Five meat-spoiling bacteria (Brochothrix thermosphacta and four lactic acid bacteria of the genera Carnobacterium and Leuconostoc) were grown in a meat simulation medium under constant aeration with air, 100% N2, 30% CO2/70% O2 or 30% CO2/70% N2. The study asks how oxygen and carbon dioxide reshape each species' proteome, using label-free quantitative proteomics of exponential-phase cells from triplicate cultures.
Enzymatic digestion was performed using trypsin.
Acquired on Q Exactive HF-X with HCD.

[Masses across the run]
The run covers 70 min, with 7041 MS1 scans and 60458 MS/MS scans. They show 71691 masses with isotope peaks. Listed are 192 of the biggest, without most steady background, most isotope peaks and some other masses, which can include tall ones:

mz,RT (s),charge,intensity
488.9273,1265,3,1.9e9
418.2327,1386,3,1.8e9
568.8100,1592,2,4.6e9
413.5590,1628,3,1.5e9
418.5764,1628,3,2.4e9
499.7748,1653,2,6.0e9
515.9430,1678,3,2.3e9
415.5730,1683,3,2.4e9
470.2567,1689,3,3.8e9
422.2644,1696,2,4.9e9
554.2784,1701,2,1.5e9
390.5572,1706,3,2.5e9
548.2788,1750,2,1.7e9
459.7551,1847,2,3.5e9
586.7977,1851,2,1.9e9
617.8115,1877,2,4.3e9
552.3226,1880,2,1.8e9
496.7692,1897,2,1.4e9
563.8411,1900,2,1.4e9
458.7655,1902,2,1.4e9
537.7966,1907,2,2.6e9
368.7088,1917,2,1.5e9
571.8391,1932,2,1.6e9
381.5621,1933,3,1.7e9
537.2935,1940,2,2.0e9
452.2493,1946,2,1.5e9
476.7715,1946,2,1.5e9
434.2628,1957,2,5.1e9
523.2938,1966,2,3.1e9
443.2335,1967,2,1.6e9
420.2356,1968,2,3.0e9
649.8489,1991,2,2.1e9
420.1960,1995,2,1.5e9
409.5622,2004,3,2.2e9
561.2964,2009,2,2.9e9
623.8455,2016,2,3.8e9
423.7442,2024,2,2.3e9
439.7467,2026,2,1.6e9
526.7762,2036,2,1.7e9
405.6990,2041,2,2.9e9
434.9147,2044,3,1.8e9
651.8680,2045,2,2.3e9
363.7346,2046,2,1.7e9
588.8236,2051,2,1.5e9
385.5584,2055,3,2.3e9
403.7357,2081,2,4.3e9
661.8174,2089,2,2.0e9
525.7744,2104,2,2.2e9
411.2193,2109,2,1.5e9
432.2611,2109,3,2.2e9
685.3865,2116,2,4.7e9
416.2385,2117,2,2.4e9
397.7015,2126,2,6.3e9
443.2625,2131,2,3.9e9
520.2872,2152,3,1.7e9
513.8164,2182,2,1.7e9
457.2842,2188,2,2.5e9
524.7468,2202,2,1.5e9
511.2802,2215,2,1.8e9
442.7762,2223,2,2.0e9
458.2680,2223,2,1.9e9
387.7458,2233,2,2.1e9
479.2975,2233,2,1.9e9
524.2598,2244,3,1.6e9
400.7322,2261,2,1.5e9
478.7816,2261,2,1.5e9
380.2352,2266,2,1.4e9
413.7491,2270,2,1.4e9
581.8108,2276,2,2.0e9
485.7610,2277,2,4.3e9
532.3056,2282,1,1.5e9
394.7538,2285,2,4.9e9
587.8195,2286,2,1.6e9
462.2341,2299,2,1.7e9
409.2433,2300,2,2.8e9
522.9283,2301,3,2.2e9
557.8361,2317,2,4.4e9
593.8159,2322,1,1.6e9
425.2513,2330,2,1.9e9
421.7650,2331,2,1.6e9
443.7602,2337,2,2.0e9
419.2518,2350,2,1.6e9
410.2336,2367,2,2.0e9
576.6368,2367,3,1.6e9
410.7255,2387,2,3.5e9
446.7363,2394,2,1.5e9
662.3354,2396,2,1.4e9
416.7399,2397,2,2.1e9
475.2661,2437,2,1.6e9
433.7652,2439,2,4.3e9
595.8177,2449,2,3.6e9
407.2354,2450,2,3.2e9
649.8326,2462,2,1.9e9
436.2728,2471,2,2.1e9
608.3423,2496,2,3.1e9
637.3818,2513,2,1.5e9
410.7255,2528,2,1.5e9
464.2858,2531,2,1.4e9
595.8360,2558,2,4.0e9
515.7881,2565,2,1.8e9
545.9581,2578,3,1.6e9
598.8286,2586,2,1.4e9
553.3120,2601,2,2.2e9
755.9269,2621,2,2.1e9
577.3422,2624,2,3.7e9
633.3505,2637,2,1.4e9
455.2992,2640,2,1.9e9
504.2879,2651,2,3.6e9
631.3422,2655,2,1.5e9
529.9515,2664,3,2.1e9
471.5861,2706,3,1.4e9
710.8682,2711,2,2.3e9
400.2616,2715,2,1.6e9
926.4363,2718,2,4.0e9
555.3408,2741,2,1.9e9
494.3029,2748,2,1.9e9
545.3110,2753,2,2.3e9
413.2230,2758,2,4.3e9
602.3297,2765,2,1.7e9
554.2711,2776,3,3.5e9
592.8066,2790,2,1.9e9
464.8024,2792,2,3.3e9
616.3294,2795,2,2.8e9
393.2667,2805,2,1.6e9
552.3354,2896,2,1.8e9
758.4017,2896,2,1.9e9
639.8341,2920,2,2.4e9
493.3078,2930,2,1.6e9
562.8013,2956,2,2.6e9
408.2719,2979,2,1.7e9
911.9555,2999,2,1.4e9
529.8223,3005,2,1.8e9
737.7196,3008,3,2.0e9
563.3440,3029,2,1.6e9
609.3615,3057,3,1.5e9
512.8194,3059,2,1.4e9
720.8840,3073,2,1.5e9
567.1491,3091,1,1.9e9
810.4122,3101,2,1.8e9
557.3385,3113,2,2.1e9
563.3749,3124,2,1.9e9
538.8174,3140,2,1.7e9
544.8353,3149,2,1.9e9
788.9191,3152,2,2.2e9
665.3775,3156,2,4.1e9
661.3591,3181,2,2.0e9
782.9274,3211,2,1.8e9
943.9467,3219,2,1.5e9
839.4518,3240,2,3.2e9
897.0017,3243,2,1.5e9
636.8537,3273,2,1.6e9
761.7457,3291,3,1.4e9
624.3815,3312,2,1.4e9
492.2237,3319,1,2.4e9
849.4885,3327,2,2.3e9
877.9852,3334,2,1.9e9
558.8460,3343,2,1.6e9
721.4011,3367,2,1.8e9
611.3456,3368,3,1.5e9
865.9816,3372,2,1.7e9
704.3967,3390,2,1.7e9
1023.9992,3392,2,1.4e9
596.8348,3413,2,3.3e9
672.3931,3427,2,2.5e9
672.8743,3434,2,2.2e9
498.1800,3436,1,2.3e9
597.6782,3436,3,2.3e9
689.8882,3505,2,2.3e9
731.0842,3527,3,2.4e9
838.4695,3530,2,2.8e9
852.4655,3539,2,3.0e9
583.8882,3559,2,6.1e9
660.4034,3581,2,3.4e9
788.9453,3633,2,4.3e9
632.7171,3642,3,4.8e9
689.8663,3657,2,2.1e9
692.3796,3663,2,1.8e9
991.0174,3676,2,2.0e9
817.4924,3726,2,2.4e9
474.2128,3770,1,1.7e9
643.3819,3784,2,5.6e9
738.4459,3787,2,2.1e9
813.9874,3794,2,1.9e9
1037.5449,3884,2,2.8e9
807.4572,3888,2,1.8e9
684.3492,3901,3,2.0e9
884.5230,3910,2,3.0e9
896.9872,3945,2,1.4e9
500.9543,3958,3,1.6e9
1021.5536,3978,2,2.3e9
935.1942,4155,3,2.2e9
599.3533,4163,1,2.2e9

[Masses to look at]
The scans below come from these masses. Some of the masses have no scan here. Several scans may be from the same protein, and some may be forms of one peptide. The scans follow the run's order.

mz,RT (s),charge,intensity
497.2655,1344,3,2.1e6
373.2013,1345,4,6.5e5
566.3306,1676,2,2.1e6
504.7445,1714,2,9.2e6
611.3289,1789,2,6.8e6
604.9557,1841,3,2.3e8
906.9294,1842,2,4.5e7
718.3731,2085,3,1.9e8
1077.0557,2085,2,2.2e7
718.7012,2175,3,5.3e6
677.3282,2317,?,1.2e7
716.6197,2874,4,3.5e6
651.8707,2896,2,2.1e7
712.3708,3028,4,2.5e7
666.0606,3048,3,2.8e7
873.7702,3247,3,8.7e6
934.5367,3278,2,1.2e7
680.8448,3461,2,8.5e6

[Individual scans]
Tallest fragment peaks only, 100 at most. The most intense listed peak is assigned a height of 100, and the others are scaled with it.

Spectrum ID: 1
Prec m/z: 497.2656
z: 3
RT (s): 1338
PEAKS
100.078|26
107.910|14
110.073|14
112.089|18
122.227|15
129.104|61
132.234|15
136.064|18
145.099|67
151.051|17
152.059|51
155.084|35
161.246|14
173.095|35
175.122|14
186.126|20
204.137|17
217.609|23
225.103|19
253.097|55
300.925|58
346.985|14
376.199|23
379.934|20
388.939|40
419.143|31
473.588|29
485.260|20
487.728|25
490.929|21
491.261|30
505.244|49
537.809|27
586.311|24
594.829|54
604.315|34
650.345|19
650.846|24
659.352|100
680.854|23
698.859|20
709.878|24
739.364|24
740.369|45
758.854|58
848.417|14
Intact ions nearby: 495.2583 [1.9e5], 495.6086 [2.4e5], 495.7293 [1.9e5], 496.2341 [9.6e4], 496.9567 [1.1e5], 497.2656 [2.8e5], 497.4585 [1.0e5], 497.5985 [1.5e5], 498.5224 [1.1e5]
Peptide: ATENVKDKVESNR
Conf.: high, 99%
From: Alkaline shock protein 23 (CNY62_12520, A0A1D2LB21)
Annotated peaks: 112.09 [immonium R-NH3] | 145.10 [a2] | 155.08 [b2-H2O] | 173.10 [b2] | 175.12 [y1] | 376.20 [y3] | 473.59 [y12 3+] | 491.26 [precursor-H2O 3+] | 505.24 [y4] | 537.81 [y9 2+] | 586.31 [y10-NH3 2+] | 594.83 [y10 2+] | 604.32 [y5] | 650.35 [y11-H2O 2+] | 650.85 [y11-H2O 2+ iso1] | 659.35 [y11 2+] | 709.88 [y12 2+] | 740.37 [b7-H2O]

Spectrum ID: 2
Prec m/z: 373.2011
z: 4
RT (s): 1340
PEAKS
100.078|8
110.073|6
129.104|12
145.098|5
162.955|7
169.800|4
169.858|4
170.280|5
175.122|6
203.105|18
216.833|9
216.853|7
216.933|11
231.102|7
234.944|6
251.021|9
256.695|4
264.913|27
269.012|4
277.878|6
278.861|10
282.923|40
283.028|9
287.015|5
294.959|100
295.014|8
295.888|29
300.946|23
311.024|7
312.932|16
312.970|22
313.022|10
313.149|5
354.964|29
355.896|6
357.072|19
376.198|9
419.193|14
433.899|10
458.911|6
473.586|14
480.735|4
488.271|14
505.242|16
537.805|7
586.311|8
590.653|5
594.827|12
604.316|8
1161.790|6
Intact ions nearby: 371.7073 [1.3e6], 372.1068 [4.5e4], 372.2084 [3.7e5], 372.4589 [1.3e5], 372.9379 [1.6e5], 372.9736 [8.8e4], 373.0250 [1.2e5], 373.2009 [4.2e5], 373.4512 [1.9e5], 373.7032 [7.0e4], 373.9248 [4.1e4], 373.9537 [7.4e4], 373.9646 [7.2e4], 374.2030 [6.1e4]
Same neutral mass as scan 1, at another charge and at about the same time. Recurring here: scan 1's y1, y3, y4, y5, y9 2+, y10 2+ and y12 3+.
Peptide: ATENVKDKVESNR
Conf.: high, 99%
From: Alkaline shock protein 23 (CNY62_12520, A0A1D2LB21)
Annotated peaks: 145.10 [a2] | 175.12 [y1] | 376.20 [y3] | 473.59 [y12 3+] | 488.27 [y8 2+] | 505.24 [y4] | 537.81 [y9 2+] | 586.31 [y10-NH3 2+] | 594.83 [y10 2+] | 604.32 [y5]

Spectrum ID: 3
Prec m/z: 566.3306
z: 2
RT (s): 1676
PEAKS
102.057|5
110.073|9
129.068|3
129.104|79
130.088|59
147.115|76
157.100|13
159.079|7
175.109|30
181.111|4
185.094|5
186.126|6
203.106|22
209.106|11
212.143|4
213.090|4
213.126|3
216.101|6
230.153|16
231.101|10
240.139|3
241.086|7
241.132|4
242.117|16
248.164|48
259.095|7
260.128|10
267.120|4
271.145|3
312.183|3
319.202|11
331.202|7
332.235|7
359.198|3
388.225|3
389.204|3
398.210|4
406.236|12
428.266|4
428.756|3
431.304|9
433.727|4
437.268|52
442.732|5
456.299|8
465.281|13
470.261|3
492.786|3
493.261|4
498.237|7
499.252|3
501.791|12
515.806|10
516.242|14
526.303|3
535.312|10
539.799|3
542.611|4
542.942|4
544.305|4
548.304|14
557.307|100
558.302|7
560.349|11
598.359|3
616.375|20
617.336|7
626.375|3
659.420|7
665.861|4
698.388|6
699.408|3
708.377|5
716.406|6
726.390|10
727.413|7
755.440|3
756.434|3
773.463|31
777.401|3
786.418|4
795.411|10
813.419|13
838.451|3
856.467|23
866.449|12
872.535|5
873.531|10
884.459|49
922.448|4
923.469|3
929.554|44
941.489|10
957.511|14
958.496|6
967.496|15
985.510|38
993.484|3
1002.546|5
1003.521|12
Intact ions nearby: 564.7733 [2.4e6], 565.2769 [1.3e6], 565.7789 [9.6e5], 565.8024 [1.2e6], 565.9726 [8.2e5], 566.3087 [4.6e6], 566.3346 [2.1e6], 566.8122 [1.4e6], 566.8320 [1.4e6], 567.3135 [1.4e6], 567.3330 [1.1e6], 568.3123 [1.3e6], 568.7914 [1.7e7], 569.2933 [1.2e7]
Peptide: TTGVNVEVGKK
Conf.: high, 99%
From: Alkaline shock protein 23 (CNY62_12520, A0A1D2LB21)
Annotated peaks: 102.06 [immonium E] | 129.10 [y1-H2O] | 130.09 [y1-NH3] | 147.12 [y1] | 175.11 [a2] | 185.09 [b2-H2O] | 203.11 [b2] | 242.12 [b3-H2O] | 260.13 [b3] | 271.15 [GVN internal] | 331.20 [a4] | 332.24 [y3] | 359.20 [b4] | 431.30 [y4] | 465.28 [y9 2+] | 515.81 [y10 2+] | 560.35 [y5] | 659.42 [y6] | 756.43 [y7-NH3] | 773.46 [y7] | 872.54 [y8] | 929.55 [y9]

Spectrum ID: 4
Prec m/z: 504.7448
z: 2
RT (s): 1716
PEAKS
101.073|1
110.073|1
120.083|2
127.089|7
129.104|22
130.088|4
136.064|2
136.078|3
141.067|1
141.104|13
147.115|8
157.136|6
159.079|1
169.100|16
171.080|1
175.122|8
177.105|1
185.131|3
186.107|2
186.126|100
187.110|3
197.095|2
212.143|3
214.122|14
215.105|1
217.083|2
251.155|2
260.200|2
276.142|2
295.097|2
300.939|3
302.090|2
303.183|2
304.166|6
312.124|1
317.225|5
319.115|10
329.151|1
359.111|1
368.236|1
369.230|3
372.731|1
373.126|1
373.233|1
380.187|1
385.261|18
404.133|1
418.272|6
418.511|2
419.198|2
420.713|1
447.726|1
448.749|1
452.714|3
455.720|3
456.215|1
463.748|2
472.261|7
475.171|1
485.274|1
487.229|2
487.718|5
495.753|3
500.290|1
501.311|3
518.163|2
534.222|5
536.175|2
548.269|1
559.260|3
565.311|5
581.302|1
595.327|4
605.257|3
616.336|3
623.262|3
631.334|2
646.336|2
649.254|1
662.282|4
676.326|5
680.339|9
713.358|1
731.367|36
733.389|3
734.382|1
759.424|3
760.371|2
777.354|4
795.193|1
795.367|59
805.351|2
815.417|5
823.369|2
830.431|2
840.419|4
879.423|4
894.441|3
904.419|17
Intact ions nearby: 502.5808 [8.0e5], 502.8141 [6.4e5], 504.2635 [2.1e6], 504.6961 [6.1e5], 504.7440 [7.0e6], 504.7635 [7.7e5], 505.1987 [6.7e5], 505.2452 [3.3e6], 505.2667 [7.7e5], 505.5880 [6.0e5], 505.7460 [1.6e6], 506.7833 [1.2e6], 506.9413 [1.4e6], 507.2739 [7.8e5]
Peptide: NVDDM[Oxidation]TGLK
Conf.: high, 99%
From: Alkaline shock protein 23 (CNY62_12520, A0A1D2LB21)
Annotated peaks: 129.10 [y1-H2O] | 130.09 [y1-NH3] | 141.07 [TG-H2O internal] | 147.12 [y1] | 159.08 [TG internal] | 186.13 [a2] | 187.11 [VD-CO internal] | 197.10 [b2-NH3] | 214.12 [b2] | 215.11 [VD internal] | 260.20 [y2] | 312.12 [b3-NH3] | 317.23 [y3] | 329.15 [b3] | 418.27 [y4] | 447.73 [y8 2+] | 501.31 [y5-CH4SO] | 565.31 [y5] | 616.34 [y6-CH4SO] | 680.34 [y6] | 731.37 [y7-CH4SO] | 777.35 [y7-H2O] | 795.37 [y7] | 894.44 [y8]
Probable second peptide in the scan: KM[Oxidation]TMDPIR, charge 2, m/z 504.26; its peaks: 175.12 [y1] | 276.14 [b2] | 385.26 [y3] | 500.29 [y4] | 623.26 [b5] | 631.33 [y5] | 879.42 [y7]

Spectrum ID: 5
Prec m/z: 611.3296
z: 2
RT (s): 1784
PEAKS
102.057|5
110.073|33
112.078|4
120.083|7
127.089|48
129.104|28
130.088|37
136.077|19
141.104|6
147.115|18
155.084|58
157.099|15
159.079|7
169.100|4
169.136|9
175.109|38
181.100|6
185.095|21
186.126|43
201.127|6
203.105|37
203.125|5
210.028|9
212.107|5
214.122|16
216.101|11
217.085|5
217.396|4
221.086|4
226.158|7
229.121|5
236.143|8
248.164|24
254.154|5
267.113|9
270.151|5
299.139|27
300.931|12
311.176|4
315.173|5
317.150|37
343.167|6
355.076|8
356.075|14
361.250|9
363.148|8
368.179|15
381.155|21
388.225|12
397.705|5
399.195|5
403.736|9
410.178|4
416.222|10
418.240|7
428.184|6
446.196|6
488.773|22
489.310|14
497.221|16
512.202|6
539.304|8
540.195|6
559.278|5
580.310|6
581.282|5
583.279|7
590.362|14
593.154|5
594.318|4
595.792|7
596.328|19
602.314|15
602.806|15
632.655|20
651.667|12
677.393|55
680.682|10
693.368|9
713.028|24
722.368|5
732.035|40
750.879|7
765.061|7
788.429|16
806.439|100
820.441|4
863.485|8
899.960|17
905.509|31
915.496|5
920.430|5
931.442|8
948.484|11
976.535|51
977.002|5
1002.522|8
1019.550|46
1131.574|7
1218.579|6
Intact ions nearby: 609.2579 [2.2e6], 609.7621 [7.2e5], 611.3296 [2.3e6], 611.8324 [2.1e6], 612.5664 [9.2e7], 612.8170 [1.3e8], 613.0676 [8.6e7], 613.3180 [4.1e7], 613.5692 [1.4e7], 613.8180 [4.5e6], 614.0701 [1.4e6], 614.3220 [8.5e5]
Peptide: TTNVESTGAITK
Conf.: high, 99%
From: Alkaline shock protein 23 (CNY62_12520, A0A1D2LB21)
Annotated peaks: 102.06 [immonium E] | 129.10 [y1-H2O] | 130.09 [y1-NH3] | 147.12 [y1] | 175.11 [a2] | 185.10 [b2-H2O] | 203.11 [b2] | 248.16 [y2] | 299.14 [b3-H2O] | 315.17 [TNV internal] | 317.15 [b3] | 343.17 [NVE internal] | 361.25 [y3] | 388.23 [a4] | 399.20 [b4-NH3] | 416.22 [b4] | 489.31 [y5] | 590.36 [y6] | 677.39 [y7] | 788.43 [y8-H2O] | 806.44 [y8] | 905.51 [y9] | 1002.52 [y10-NH3] | 1019.55 [y10]

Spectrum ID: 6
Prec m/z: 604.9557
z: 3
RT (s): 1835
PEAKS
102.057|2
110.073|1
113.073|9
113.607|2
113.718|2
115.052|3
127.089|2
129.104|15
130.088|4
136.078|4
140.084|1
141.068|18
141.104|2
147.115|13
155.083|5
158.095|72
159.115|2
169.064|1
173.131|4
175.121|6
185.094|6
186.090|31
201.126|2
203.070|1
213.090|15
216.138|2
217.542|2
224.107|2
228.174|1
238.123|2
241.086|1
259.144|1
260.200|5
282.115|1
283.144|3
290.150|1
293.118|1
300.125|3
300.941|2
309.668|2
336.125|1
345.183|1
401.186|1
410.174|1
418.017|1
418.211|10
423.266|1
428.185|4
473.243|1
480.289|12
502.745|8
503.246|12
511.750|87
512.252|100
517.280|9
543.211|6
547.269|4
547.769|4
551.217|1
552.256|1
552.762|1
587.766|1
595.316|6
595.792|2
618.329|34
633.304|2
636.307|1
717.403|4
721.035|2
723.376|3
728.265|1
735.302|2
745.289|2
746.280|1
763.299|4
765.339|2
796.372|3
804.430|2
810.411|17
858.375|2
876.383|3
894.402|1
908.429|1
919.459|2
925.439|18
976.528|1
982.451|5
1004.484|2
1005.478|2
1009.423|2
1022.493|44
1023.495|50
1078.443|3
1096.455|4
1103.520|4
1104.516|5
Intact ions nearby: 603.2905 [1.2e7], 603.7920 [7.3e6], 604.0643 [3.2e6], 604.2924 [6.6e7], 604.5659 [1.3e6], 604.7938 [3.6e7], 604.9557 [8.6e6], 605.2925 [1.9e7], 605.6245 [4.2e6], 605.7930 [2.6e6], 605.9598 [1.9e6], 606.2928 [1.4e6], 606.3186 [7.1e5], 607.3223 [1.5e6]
Peptide: SKEQYEEDSVTVQDR
Conf.: high, 99%
From: Alkaline shock protein 23 (CNY62_12520, A0A1D2LB21)
Annotated peaks: 102.06 [immonium E] | 136.08 [immonium Y] | 158.10 [y1-NH3] | 175.12 [y1] | 216.14 [b2] | 259.14 [y4 2+] | 290.15 [y2] | 309.67 [y5 2+] | 345.18 [b3] | 401.19 [y3-NH3] | 418.21 [y3] | 473.24 [b4] | 517.28 [y4] | 618.33 [y5] | 636.31 [b5] | 717.40 [y6] | 804.43 [y7] | 876.38 [b7-H2O] | 894.40 [b7] | 919.46 [y8] | 1009.42 [b8] | 1078.44 [b9-H2O] | 1096.46 [b9]
Probable second peptide in the scan: NAPDSQDGYIK, charge 2, m/z 604.29; its peaks: 147.12 [y1] | 186.09 [b2] | 260.20 [y2] | 283.14 [b3] | 423.27 [y3] | 480.29 [y4] | 595.32 [y5] | 723.38 [y6] | 810.41 [y7] | 925.44 [y8] | 1022.49 [y9]

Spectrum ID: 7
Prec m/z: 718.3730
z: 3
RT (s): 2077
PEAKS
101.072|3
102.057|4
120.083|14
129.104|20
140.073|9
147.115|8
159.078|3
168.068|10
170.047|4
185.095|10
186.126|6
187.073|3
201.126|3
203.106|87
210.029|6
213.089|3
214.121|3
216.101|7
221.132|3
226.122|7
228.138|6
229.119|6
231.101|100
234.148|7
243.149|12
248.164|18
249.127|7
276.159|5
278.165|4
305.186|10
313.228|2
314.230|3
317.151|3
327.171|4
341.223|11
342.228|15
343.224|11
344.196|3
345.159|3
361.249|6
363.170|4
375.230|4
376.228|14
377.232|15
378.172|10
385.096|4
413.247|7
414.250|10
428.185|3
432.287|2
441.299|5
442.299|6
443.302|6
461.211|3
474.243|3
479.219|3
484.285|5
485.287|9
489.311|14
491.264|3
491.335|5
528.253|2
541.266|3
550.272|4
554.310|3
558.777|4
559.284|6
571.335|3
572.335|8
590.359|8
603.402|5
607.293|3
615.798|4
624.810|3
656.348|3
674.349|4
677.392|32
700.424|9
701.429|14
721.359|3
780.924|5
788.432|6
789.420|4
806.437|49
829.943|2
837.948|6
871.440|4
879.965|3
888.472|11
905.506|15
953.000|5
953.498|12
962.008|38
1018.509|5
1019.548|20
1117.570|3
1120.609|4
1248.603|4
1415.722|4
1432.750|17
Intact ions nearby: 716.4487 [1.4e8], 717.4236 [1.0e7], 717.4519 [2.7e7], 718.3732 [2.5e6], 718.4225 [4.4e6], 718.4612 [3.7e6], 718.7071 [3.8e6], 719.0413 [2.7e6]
Relative to scan 5, this peptide measures about 931.45 Da heavier. Recurring here: that scan's y2, y3, y5, y6, y7, y8, y9 and y10. Shifted by that mass: that scan's b3 to 1248.60 (b11 here).
Peptide: TEFTNKPNTTNVESTGAITK
Conf.: high, 99%
From: Alkaline shock protein 23 (CNY62_12520, A0A1D2LB21)
Annotated peaks: 102.06 [immonium E] | 120.08 [immonium F] | 129.10 [y1-H2O] | 147.12 [y1] | 159.08 [TG internal] | 186.13 [NV-CO internal] | 203.11 [a2] | 213.09 [b2-H2O] | 214.12 [NV internal] | 216.10 [TN internal] | 221.13 [FT-CO internal] | 231.10 [b2] | 243.15 [NK internal] | 248.16 [y2] | 249.13 [FT internal] | 317.15 [NTT internal] | 344.20 [TNK internal] | 345.16 [FTN-H2O internal] | 361.25 [y3] | 363.17 [FTN internal] | 378.17 [b3] | 432.29 [y4] | 461.21 [b4-H2O] | 479.22 [b4] | 489.31 [y5] | 491.26 [FTNK internal] | 558.78 [b10-H2O 2+] | 590.36 [y6] | 615.80 [b11-H2O 2+] | 624.81 [b11 2+] | 677.39 [y7] | 721.36 [b6] | 780.92 [y15 2+] | 788.43 [y8-H2O] | 806.44 [y8] | 837.95 [y16 2+] | 879.97 [y17-NH3 2+] | 888.47 [y17 2+] | 905.51 [y9] | 953.00 [y18-H2O 2+] | 953.50 [y18-NH3 2+] | 962.01 [y18 2+] | 1019.55 [y10] | 1120.61 [y11] | 1248.60 [b11] | 1415.72 [y14-NH3] | 1432.75 [y14]

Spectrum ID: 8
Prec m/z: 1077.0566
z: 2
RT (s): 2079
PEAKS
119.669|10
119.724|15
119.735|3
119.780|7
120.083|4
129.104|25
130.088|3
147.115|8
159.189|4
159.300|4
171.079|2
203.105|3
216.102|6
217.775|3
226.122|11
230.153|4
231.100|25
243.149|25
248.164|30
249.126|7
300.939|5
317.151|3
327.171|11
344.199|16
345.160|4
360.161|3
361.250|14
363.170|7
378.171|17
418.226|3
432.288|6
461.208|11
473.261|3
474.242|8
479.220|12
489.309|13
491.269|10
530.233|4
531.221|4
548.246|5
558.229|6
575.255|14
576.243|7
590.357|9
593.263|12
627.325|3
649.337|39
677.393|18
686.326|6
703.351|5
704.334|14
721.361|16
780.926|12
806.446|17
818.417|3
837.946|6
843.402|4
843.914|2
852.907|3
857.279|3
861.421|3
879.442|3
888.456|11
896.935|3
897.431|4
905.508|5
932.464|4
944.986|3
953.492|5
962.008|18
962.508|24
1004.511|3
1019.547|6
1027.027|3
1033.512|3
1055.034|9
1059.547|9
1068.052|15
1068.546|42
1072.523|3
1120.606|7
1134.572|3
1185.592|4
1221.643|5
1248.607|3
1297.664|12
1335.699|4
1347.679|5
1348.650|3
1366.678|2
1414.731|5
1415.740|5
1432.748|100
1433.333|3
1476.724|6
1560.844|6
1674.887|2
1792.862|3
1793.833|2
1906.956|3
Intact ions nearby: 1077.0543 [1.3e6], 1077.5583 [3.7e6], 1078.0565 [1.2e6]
Same neutral mass as scan 7, in a different charge state and at about the same time. Shared peaks include scan 7's y8, y9, y10, y11, y14, y15 2+, y16 2+ and y18 2+.
Peptide: TEFTNKPNTTNVESTGAITK
Conf.: high, 99%
From: Alkaline shock protein 23 (CNY62_12520, A0A1D2LB21)
Annotated peaks: 120.08 [immonium F] | 129.10 [y1-H2O] | 130.09 [y1-NH3] | 147.12 [y1] | 203.11 [a2] | 216.10 [TN internal] | 230.15 [y2-H2O] | 231.10 [b2] | 243.15 [NK internal] | 248.16 [y2] | 249.13 [FT internal] | 317.15 [NTT internal] | 344.20 [TNK internal] | 345.16 [FTN-H2O internal] | 360.16 [b3-H2O] | 361.25 [y3] | 363.17 [FTN internal] | 378.17 [b3] | 432.29 [y4] | 461.21 [b4-H2O] | 479.22 [b4] | 489.31 [y5] | 491.27 [FTNK internal] | 575.26 [b5-H2O] | 576.24 [b5-NH3] | 590.36 [y6] | 593.26 [b5] | 677.39 [y7] | 703.35 [b6-H2O] | 704.33 [b6-NH3] | 721.36 [b6] | 780.93 [y15 2+] | 806.45 [y8] | 818.42 [b7] | 837.95 [y16 2+] | 852.91 [b16-NH3 2+] | 861.42 [b16 2+] | 896.94 [b17 2+] | 897.43 [b17 2+ iso1] | 905.51 [y9] | 932.46 [b8] | 953.49 [y18-NH3 2+] | 962.01 [y18 2+] | 962.51 [y18 2+ iso1] | 1019.55 [y10] | 1033.51 [b9] | 1068.05 [precursor-H2O 2+] | 1068.55 [precursor-NH3 2+] | 1120.61 [y11] | 1134.57 [b10] | 1221.64 [y12] | 1248.61 [b11] | 1335.70 [y13] | 1347.68 [b12] | 1414.73 [y14-H2O] | 1415.74 [y14-H2O iso1] | 1432.75 [y14] | 1476.72 [b13] | 1560.84 [y15] | 1674.89 [y16] | 1792.86 [b17]

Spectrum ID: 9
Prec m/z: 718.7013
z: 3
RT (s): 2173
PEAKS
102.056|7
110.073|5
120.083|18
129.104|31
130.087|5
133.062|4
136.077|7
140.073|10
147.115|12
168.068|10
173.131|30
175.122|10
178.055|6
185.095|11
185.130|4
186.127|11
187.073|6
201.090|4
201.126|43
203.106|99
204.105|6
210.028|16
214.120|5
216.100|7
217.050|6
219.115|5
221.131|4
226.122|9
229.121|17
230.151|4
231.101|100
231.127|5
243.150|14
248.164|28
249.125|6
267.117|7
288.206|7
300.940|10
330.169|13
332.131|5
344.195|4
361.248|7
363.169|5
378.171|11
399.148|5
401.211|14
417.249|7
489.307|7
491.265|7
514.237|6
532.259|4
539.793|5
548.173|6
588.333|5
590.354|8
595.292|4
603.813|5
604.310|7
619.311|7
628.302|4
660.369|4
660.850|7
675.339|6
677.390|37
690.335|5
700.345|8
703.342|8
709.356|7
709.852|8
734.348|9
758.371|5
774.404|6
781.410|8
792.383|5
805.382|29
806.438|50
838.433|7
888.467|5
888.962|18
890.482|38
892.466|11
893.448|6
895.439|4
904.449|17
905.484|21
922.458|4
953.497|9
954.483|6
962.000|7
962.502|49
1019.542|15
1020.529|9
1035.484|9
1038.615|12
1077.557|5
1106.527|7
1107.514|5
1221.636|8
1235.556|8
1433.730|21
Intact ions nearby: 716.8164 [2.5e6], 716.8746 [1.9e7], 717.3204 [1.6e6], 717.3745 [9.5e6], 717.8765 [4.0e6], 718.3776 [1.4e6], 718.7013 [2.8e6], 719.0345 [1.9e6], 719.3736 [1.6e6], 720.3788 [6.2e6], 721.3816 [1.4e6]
Relative to scan 8, this peptide measures about 0.98 Da heavier. The peaks in common include scan 8's y2, y3, y5, y6, y7, y8, y10 and y12. Shifted by that mass, divided by the ion's charge: scan 8's y14 to 1433.73, y15 2+ to 781.41, y16 2+ to 838.43, y18 2+ to 962.50.
Peptide: TEFTNKPN[Deamidated]TTNVESTGAITK
Conf.: medium, 80%
Next best: TEFTNKPNTTN[Deamidated]VESTGAITK [very low, 15%]
Same sequence; the site is what is uncertain.
From: Alkaline shock protein 23 (CNY62_12520, A0A1D2LB21)
Annotated peaks for the leading candidate: 102.06 [immonium E] | 120.08 [immonium F] | 129.10 [y1-H2O] | 130.09 [y1-NH3] | 147.12 [y1] | 185.13 [AI internal] | 186.13 [NV-CO internal] | 201.13 [VE-CO internal] | 203.11 [a2] | 214.12 [NV internal] | 216.10 [TN internal] | 221.13 [FT-CO internal] | 229.12 [VE internal] | 230.15 [y2-H2O] | 231.10 [b2] | 243.15 [NK internal] | 248.16 [y2] | 249.13 [FT internal] | 344.20 [TNK internal] | 361.25 [y3] | 363.17 [FTN internal] | 378.17 [b3] | 489.31 [y5] | 491.27 [FTNK internal] | 590.35 [y6] | 628.30 [PN[Deamidated]TTNV internal] | 660.37 [y7-NH3] | 677.39 [y7] | 703.34 [b6-H2O] | 781.41 [y15 2+] | 806.44 [y8] | 838.43 [y16 2+] | 888.47 [y9-NH3] | 888.96 [y17 2+] | 905.48 [y9] | 953.50 [y18-H2O 2+] | 962.50 [y18 2+] | 1019.54 [y10] | 1221.64 [y12] | 1433.73 [y14]

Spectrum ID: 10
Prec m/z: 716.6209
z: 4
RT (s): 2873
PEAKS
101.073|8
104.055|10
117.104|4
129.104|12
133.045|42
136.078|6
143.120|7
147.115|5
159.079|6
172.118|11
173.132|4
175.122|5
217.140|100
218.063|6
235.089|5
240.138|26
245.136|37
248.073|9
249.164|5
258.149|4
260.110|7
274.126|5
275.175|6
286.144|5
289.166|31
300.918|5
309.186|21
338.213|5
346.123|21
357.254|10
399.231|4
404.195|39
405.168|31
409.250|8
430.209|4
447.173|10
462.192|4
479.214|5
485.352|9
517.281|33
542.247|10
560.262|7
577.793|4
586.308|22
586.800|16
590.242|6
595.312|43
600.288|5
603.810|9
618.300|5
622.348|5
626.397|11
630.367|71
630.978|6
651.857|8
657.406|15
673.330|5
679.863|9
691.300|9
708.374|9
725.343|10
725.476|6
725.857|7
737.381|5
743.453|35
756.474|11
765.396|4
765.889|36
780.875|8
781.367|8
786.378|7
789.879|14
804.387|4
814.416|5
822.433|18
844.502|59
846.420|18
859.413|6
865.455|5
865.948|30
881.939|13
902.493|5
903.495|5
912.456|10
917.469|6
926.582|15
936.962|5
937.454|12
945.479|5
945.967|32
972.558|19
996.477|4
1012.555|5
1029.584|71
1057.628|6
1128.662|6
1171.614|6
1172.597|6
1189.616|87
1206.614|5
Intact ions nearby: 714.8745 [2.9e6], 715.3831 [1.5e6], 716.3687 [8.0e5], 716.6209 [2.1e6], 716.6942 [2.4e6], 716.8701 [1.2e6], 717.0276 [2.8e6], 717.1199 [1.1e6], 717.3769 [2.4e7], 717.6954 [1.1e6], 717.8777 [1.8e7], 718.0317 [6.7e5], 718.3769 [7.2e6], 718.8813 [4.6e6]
Peptide: VKDGLIVSC[Carbamidomethyl]QALENEPLHSSYIM[Oxidation]SR as its M+1 isotope
Conf.: fairly high, 90%
From: Putative N-acetylmannosamine-6-phosphate 2-epimerase (nanE, A0A1D2KAI5)
Annotated peaks: 101.07 [immonium Q] | 104.06 [immonium M] | 133.05 [immonium C(cam)] | 136.08 [immonium Y] | 175.12 [y1] | 430.21 [y7 2+] | 603.81 [y10 2+] | 626.40 [b6] | 630.98 [y16 3+] | 708.37 [y6-CH4SO] | 780.88 [y13-H2O 2+] | 781.37 [y13-NH3 2+] | 789.88 [y13 2+] | 814.42 [y14-CH4SO 2+] | 846.42 [y14 2+] | 859.41 [y7] | 881.94 [y15 2+] | 936.96 [y16-H2O 2+] | 937.45 [y16-NH3 2+] | 945.97 [y16 2+] | 996.48 [y8] | 1206.61 [y10]

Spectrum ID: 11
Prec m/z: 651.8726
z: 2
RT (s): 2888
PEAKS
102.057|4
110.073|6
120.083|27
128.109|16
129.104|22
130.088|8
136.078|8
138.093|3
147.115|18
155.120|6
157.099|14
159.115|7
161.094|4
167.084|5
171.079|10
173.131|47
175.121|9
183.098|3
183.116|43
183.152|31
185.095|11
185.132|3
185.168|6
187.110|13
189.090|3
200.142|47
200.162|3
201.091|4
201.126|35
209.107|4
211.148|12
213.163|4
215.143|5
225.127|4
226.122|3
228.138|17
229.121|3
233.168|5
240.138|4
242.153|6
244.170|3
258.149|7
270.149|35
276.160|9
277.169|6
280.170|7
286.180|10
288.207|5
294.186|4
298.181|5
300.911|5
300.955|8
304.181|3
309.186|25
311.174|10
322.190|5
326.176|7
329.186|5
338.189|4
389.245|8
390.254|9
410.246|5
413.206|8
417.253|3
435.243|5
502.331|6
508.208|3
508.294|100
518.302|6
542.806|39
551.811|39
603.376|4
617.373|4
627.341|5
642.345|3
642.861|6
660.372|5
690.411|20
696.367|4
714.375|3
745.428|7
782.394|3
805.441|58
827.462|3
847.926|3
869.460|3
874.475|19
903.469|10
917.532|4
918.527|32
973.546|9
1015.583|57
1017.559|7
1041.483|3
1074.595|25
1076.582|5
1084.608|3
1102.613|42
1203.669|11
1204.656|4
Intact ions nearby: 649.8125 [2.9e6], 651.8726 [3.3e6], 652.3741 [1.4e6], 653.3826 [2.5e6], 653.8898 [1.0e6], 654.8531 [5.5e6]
Peptide: VTSPIDSTLLEK
Conf.: high, 99%
From: Alpha-keto-acid decarboxylase (CNY62_05050, A0A1D2L4T6)
Annotated peaks: 102.06 [immonium E] | 129.10 [y1-H2O] | 130.09 [y1-NH3] | 147.12 [y1] | 157.10 [SP-CO internal] | 161.09 [TS-CO internal] | 167.08 [SP-H2O internal] | 171.08 [TS-H2O internal] | 173.13 [a2] | 183.12 [b2-H2O] | 183.15 [PI-CO internal] | 185.10 [SP internal] | 189.09 [TS internal] | 201.13 [b2] | 211.15 [PI internal] | 215.14 [TL internal] | 229.12 [ID internal] | 258.15 [y2-H2O] | 270.15 [b3-H2O] | 276.16 [y2] | 280.17 [SPI-H2O internal] | 298.18 [SPI internal] | 326.18 [PID internal] | 389.25 [y3] | 413.21 [SPID internal] | 502.33 [y4] | 508.29 [y9 2+] | 542.81 [y10-H2O 2+] | 551.81 [y10 2+] | 603.38 [y5] | 627.34 [PIDSTL internal] | 642.86 [precursor-H2O 2+] | 690.41 [y6] | 805.44 [y7] | 918.53 [y8] | 1015.58 [y9] | 1084.61 [y10-H2O] | 1102.61 [y10] | 1203.67 [y11]

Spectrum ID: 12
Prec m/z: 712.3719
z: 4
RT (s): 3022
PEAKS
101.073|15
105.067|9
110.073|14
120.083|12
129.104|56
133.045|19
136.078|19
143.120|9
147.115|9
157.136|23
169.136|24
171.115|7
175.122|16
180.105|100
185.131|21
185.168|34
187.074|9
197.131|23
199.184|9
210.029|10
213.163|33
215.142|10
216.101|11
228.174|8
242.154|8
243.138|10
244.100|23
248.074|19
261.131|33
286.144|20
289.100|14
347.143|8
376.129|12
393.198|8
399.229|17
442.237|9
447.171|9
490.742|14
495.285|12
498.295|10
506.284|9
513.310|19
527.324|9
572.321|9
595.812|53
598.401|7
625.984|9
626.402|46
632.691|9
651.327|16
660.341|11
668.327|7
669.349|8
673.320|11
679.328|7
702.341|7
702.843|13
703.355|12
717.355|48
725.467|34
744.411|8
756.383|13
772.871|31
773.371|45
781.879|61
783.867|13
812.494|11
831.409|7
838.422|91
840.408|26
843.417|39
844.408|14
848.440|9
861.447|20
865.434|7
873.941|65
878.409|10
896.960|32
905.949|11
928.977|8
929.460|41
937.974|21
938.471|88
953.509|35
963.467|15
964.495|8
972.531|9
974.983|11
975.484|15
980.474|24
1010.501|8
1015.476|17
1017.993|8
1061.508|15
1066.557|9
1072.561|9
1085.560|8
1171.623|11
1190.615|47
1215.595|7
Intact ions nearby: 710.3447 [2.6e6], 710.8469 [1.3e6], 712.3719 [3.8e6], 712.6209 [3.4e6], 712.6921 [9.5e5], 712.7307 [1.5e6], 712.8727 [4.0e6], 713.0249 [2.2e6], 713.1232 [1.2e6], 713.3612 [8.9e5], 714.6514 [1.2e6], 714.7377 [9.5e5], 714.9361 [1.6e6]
Peptide: VKDGLIVSC[Carbamidomethyl]QALENEPLHSSYIMSR
Conf.: high, 99%
From: Putative N-acetylmannosamine-6-phosphate 2-epimerase (nanE, A0A1D2KAI5)
Annotated peaks: 101.07 [immonium Q] | 110.07 [immonium H] | 133.05 [immonium C(cam)] | 136.08 [immonium Y] | 175.12 [y1] | 228.17 [b2] | 286.14 [DGL internal] | 347.14 [VSC[Carbamidomethyl] internal] | 393.20 [y3] | 399.23 [DGLI internal] | 442.24 [QALE internal] | 447.17 [SC[Carbamidomethyl]QA internal] | 490.74 [y8 2+] | 506.28 [y4] | 513.31 [b5] | 595.81 [y10 2+] | 598.40 [a6] | 626.40 [b6] | 660.34 [y11 2+] | 669.35 [y5] | 717.36 [y12 2+] | 725.47 [b7] | 756.38 [y6] | 772.87 [y13-H2O 2+] | 773.37 [y13-NH3 2+] | 781.88 [y13 2+] | 812.49 [b8] | 838.42 [y14 2+] | 843.42 [y7] | 865.43 [y15-NH3 2+] | 873.94 [y15 2+] | 929.46 [y16-NH3 2+] | 937.97 [y16 2+] | 972.53 [b9] | 980.47 [y8] | 1017.99 [y17 2+] | 1061.51 [y18 2+] | 1171.62 [b11] | 1190.62 [y10]

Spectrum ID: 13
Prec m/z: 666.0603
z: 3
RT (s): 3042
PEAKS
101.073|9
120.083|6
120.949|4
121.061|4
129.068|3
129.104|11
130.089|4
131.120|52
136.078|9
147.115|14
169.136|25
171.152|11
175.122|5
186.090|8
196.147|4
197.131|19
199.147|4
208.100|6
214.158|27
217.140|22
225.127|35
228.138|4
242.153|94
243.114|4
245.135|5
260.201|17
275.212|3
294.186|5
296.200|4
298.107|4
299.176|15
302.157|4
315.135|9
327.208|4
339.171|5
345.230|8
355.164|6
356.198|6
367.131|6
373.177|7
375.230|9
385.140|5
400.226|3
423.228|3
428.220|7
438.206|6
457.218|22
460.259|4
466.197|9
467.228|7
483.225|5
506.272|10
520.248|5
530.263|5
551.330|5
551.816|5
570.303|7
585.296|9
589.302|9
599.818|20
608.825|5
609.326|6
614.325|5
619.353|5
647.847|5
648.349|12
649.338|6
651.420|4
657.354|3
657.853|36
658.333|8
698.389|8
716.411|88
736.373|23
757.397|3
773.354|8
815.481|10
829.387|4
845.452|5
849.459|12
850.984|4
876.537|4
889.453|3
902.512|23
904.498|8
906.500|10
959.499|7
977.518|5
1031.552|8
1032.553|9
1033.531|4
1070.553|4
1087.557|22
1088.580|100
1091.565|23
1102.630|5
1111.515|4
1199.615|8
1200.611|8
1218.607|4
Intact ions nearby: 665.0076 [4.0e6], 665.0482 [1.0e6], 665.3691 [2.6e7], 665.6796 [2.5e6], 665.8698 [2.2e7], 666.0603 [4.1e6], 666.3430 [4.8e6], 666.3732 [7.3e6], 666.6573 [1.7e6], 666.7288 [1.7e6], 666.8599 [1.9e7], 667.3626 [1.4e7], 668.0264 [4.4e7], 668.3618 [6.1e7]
Peptide: VPVIEIVGSPVSTVQTDKK
Conf.: fairly high, 90%
From: Alpha-keto-acid decarboxylase (CNY62_05050, A0A1D2L4T6)
Annotated peaks: 101.07 [immonium Q] | 129.10 [y1-H2O] | 130.09 [y1-NH3] | 147.12 [y1] | 169.14 [a2] | 197.13 [b2] | 275.21 [y2] | 296.20 [b3] | 551.82 [y10 2+] | 619.35 [y5] | 651.42 [b6] | 850.98 [y16 2+] | 876.54 [b9-H2O] | 906.50 [y8] | 1102.63 [y10]
Probable second peptide in the scan: IQGESVPLMDIK, charge 2, m/z 665.37; its peaks: 242.15 [b2] | 260.20 [y2] | 299.18 [b3] | 375.23 [y3] | 428.22 [b4] | 506.27 [y4] | 614.33 [b6] | 716.41 [y6] | 815.48 [y7] | 902.51 [y8] | 1031.55 [y9] | 1088.58 [y10]

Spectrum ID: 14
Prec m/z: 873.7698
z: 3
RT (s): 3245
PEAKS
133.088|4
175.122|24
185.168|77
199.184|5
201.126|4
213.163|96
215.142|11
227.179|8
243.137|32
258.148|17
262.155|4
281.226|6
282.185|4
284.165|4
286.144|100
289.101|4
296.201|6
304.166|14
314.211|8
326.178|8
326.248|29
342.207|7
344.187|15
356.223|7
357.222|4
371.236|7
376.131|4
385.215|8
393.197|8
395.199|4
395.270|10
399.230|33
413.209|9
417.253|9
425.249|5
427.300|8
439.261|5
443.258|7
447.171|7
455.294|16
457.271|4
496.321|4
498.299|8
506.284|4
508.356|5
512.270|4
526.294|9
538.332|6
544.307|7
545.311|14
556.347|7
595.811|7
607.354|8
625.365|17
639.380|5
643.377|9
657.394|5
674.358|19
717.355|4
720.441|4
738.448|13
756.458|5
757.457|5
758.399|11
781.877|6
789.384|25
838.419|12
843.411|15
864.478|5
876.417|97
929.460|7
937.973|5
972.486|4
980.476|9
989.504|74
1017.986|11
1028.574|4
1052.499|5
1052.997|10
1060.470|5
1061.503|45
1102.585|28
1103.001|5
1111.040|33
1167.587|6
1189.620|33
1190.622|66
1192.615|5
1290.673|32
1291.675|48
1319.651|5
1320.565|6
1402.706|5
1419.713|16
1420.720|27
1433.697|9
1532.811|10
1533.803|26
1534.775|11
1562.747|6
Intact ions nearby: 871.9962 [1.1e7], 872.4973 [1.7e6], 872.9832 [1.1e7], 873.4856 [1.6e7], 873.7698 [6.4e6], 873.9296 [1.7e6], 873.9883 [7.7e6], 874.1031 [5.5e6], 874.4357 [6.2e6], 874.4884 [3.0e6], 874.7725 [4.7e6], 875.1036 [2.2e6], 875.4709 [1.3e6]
Relative to scan 12, this peptide measures about 227.17 Da lighter. Shared peaks include scan 12's y10, y10 2+, y12 2+, y13 2+, y14 2+, y16 2+, y17 2+ and y18 2+. Shifted by that mass: that scan's b5 to 286.14 (b3 here), b6 to 399.23 (b4 here), b7 to 498.30 (b5 here).
Peptide: DGLIVSC[Carbamidomethyl]QALENEPLHSSYIMSR
Conf.: high, 99%
From: Putative N-acetylmannosamine-6-phosphate 2-epimerase (nanE, A0A1D2KAI5)
Annotated peaks: 175.12 [y1] | 258.15 [a3] | 262.16 [y2] | 286.14 [b3] | 371.24 [a4] | 376.13 [SC[Carbamidomethyl]Q internal] | 393.20 [y3] | 399.23 [b4] | 413.21 [y7-H2O 2+] | 447.17 [SC[Carbamidomethyl]QA internal] | 498.30 [b5] | 506.28 [y4] | 595.81 [y10 2+] | 717.36 [y12 2+] | 781.88 [y13 2+] | 838.42 [y14 2+] | 843.41 [y7] | 929.46 [y16-NH3 2+] | 937.97 [y16 2+] | 980.48 [y8] | 1017.99 [y17 2+] | 1052.50 [y18-H2O 2+] | 1053.00 [y18-NH3 2+] | 1061.50 [y18 2+] | 1111.04 [y19 2+] | 1167.59 [y20 2+] | 1190.62 [y10] | 1319.65 [y11] | 1433.70 [y12] | 1562.75 [y13]
Probable second peptide in the scan: VILETSLLSDEQIER, charge 2, m/z 872.98; its peaks: 213.16 [b2] | 304.17 [y2] | 326.25 [b3] | 417.25 [y3] | 455.29 [b4] | 545.31 [y4] | 643.38 [b6] | 674.36 [y5] | 756.46 [b7] | 789.38 [y6] | 876.42 [y7] | 989.50 [y8] | 1102.59 [y9] | 1189.62 [y10] | 1290.67 [y11] | 1419.71 [y12] | 1532.81 [y13]

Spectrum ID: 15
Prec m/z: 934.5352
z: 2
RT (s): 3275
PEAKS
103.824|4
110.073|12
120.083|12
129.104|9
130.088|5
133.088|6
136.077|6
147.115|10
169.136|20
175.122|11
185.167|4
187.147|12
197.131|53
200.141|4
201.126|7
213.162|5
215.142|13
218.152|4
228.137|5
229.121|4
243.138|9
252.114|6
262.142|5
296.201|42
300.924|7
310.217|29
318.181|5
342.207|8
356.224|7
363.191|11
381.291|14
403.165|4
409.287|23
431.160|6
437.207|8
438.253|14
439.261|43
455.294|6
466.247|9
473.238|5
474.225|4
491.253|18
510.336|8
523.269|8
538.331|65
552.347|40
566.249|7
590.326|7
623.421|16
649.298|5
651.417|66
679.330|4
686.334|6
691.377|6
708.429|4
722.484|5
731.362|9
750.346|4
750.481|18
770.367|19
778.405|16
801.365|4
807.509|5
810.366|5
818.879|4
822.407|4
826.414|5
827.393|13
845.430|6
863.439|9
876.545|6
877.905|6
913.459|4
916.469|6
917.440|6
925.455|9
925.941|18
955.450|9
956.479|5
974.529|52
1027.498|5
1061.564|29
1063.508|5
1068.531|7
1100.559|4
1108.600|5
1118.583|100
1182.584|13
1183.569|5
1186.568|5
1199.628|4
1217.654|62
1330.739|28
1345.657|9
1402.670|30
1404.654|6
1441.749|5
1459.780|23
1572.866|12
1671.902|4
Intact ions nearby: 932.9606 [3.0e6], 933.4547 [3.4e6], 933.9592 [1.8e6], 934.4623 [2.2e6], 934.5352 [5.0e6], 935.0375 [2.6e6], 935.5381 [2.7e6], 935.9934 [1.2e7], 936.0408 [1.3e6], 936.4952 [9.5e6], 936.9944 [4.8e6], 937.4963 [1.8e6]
Compared with scan 13, the neutral mass is about 128.10 Da lighter. Recurring here: that scan's b2, b3, b6 and y1. Moved by the same mass: that scan's y5 to 491.25 (y4 here), y8 to 778.41 (y7 here), y10 to 974.53 (y9 here).
Peptide: VPVIEIVGSPVSTVQTDK
Conf.: high, 99%
From: Alpha-keto-acid decarboxylase (CNY62_05050, A0A1D2L4T6)
Annotated peaks: 129.10 [y1-H2O] | 130.09 [y1-NH3] | 147.12 [y1] | 169.14 [a2] | 185.17 [VI-CO internal] | 197.13 [b2] | 200.14 [VQ-CO internal] | 201.13 [TV internal] | 213.16 [VI internal] | 228.14 [VQ internal] | 243.14 [IE internal] | 262.14 [y2] | 296.20 [b3] | 310.22 [PVI internal] | 342.21 [VIE internal] | 356.22 [IEI internal] | 363.19 [y3] | 381.29 [a4] | 409.29 [b4] | 439.26 [PVIE internal] | 455.29 [VIEI internal] | 473.24 [y4-H2O] | 474.23 [y4-NH3] | 491.25 [y4] | 510.34 [a5] | 538.33 [b5] | 552.35 [PVIEI internal] | 590.33 [y5] | 623.42 [a6] | 651.42 [b6] | 691.38 [y6] | 750.48 [b7] | 778.41 [y7] | 807.51 [b8] | 974.53 [y9] | 1061.56 [y10] | 1118.58 [y11] | 1217.65 [y12] | 1330.74 [y13] | 1459.78 [y14] | 1572.87 [y15]
Probable second peptide in the scan: LTNHGYNIEFIEMMR, charge 2, m/z 934.46; its peaks: 175.12 [y1] | 215.14 [b2] | 437.21 [y3] | 466.25 [b4] | 523.27 [b5] | 566.25 [y4] | 686.33 [b6] | 913.46 [b8] | 955.45 [y7] | 1068.53 [y8] | 1182.58 [y9] | 1402.67 [y11]

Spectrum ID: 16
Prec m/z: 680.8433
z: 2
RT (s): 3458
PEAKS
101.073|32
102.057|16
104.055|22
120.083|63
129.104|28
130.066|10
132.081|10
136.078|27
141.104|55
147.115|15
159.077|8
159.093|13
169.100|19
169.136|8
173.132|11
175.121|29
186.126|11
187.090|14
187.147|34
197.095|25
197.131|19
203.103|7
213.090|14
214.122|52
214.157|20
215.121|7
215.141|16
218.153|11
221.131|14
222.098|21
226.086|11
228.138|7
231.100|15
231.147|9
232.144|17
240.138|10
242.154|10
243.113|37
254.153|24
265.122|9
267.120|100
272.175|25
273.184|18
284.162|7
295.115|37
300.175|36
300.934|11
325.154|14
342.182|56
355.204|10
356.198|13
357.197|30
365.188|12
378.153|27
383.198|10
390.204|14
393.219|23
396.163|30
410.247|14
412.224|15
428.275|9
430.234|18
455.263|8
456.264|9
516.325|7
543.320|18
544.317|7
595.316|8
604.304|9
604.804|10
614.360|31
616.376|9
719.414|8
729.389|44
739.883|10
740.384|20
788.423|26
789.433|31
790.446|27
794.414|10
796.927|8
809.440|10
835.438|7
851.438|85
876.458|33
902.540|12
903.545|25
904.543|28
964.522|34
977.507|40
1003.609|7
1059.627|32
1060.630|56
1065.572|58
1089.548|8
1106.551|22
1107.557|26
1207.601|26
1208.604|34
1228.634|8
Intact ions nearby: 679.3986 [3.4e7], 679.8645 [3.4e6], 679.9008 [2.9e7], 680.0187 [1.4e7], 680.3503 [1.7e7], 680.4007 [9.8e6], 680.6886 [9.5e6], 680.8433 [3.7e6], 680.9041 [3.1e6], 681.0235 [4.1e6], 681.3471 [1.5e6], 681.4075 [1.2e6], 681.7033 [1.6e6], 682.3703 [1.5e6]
Peptide: MYTIGDYLLDR as its M+1 isotope
Conf.: high, 99%
From: Alpha-keto-acid decarboxylase (CNY62_05050, A0A1D2L4T6)
Annotated peaks: 104.06 [immonium M] | 136.08 [immonium Y] | 175.12 [y1] | 267.12 [a2] | 295.12 [b2] | 378.15 [b3-H2O] | 396.16 [b3] | 516.33 [y4] | 794.41 [y6] | 851.44 [y7] | 964.52 [y8] | 1065.57 [y9] | 1228.63 [y10]

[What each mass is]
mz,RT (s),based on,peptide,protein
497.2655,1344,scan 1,ATENVKDKVESNR,Alkaline shock protein 23 (A0A1D2LB21)
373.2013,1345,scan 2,ATENVKDKVESNR,Alkaline shock protein 23 (A0A1D2LB21)
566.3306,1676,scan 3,TTGVNVEVGKK,Alkaline shock protein 23 (A0A1D2LB21)
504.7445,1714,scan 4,NVDDM[Oxidation]TGLK,Alkaline shock protein 23 (A0A1D2LB21)
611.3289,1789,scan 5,TTNVESTGAITK,Alkaline shock protein 23 (A0A1D2LB21)
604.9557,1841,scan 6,SKEQYEEDSVTVQDR,Alkaline shock protein 23 (A0A1D2LB21)
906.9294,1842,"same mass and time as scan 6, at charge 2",SKEQYEEDSVTVQDR,Alkaline shock protein 23 (A0A1D2LB21)
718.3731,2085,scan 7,TEFTNKPNTTNVESTGAITK,Alkaline shock protein 23 (A0A1D2LB21)
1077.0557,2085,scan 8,TEFTNKPNTTNVESTGAITK,Alkaline shock protein 23 (A0A1D2LB21)
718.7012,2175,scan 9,TEFTNKPN[Deamidated]TTNVESTGAITK (site uncertain),Alkaline shock protein 23 (A0A1D2LB21)
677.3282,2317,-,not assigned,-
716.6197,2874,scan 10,VKDGLIVSC[Carbamidomethyl]QALENEPLHSSYIM[Oxidation]SR as its M+1 isotope,nanE
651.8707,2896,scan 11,VTSPIDSTLLEK,Alpha-keto-acid decarboxylase (A0A1D2L4T6)
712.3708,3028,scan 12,VKDGLIVSC[Carbamidomethyl]QALENEPLHSSYIMSR,nanE
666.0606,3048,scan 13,VPVIEIVGSPVSTVQTDKK,Alpha-keto-acid decarboxylase (A0A1D2L4T6)
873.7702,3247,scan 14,DGLIVSC[Carbamidomethyl]QALENEPLHSSYIMSR,nanE
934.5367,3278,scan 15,VPVIEIVGSPVSTVQTDK,Alpha-keto-acid decarboxylase (A0A1D2L4T6)
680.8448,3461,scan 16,MYTIGDYLLDR as its M+1 isotope,Alpha-keto-acid decarboxylase (A0A1D2L4T6)

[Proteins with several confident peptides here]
- Scans 1, 2, 3, 4, 5, 6, 7, 8 and 9: 6 peptides of Alkaline shock protein 23 (CNY62_12520, A0A1D2LB21). These scans cover residues 2-21, 66-76, 106-114, 127-141 and 167-179 of its 181 residues.
- Scans 10, 12 and 14: 2 peptides of Putative N-acetylmannosamine-6-phosphate 2-epimerase (nanE, A0A1D2KAI5). These scans cover residues 9-33 of its 232 residues.
- Scans 11, 13, 15 and 16: 4 peptides of Alpha-keto-acid decarboxylase (CNY62_05050, A0A1D2L4T6). These scans cover residues 1-11, 91-109 and 184-195 of its 548 residues.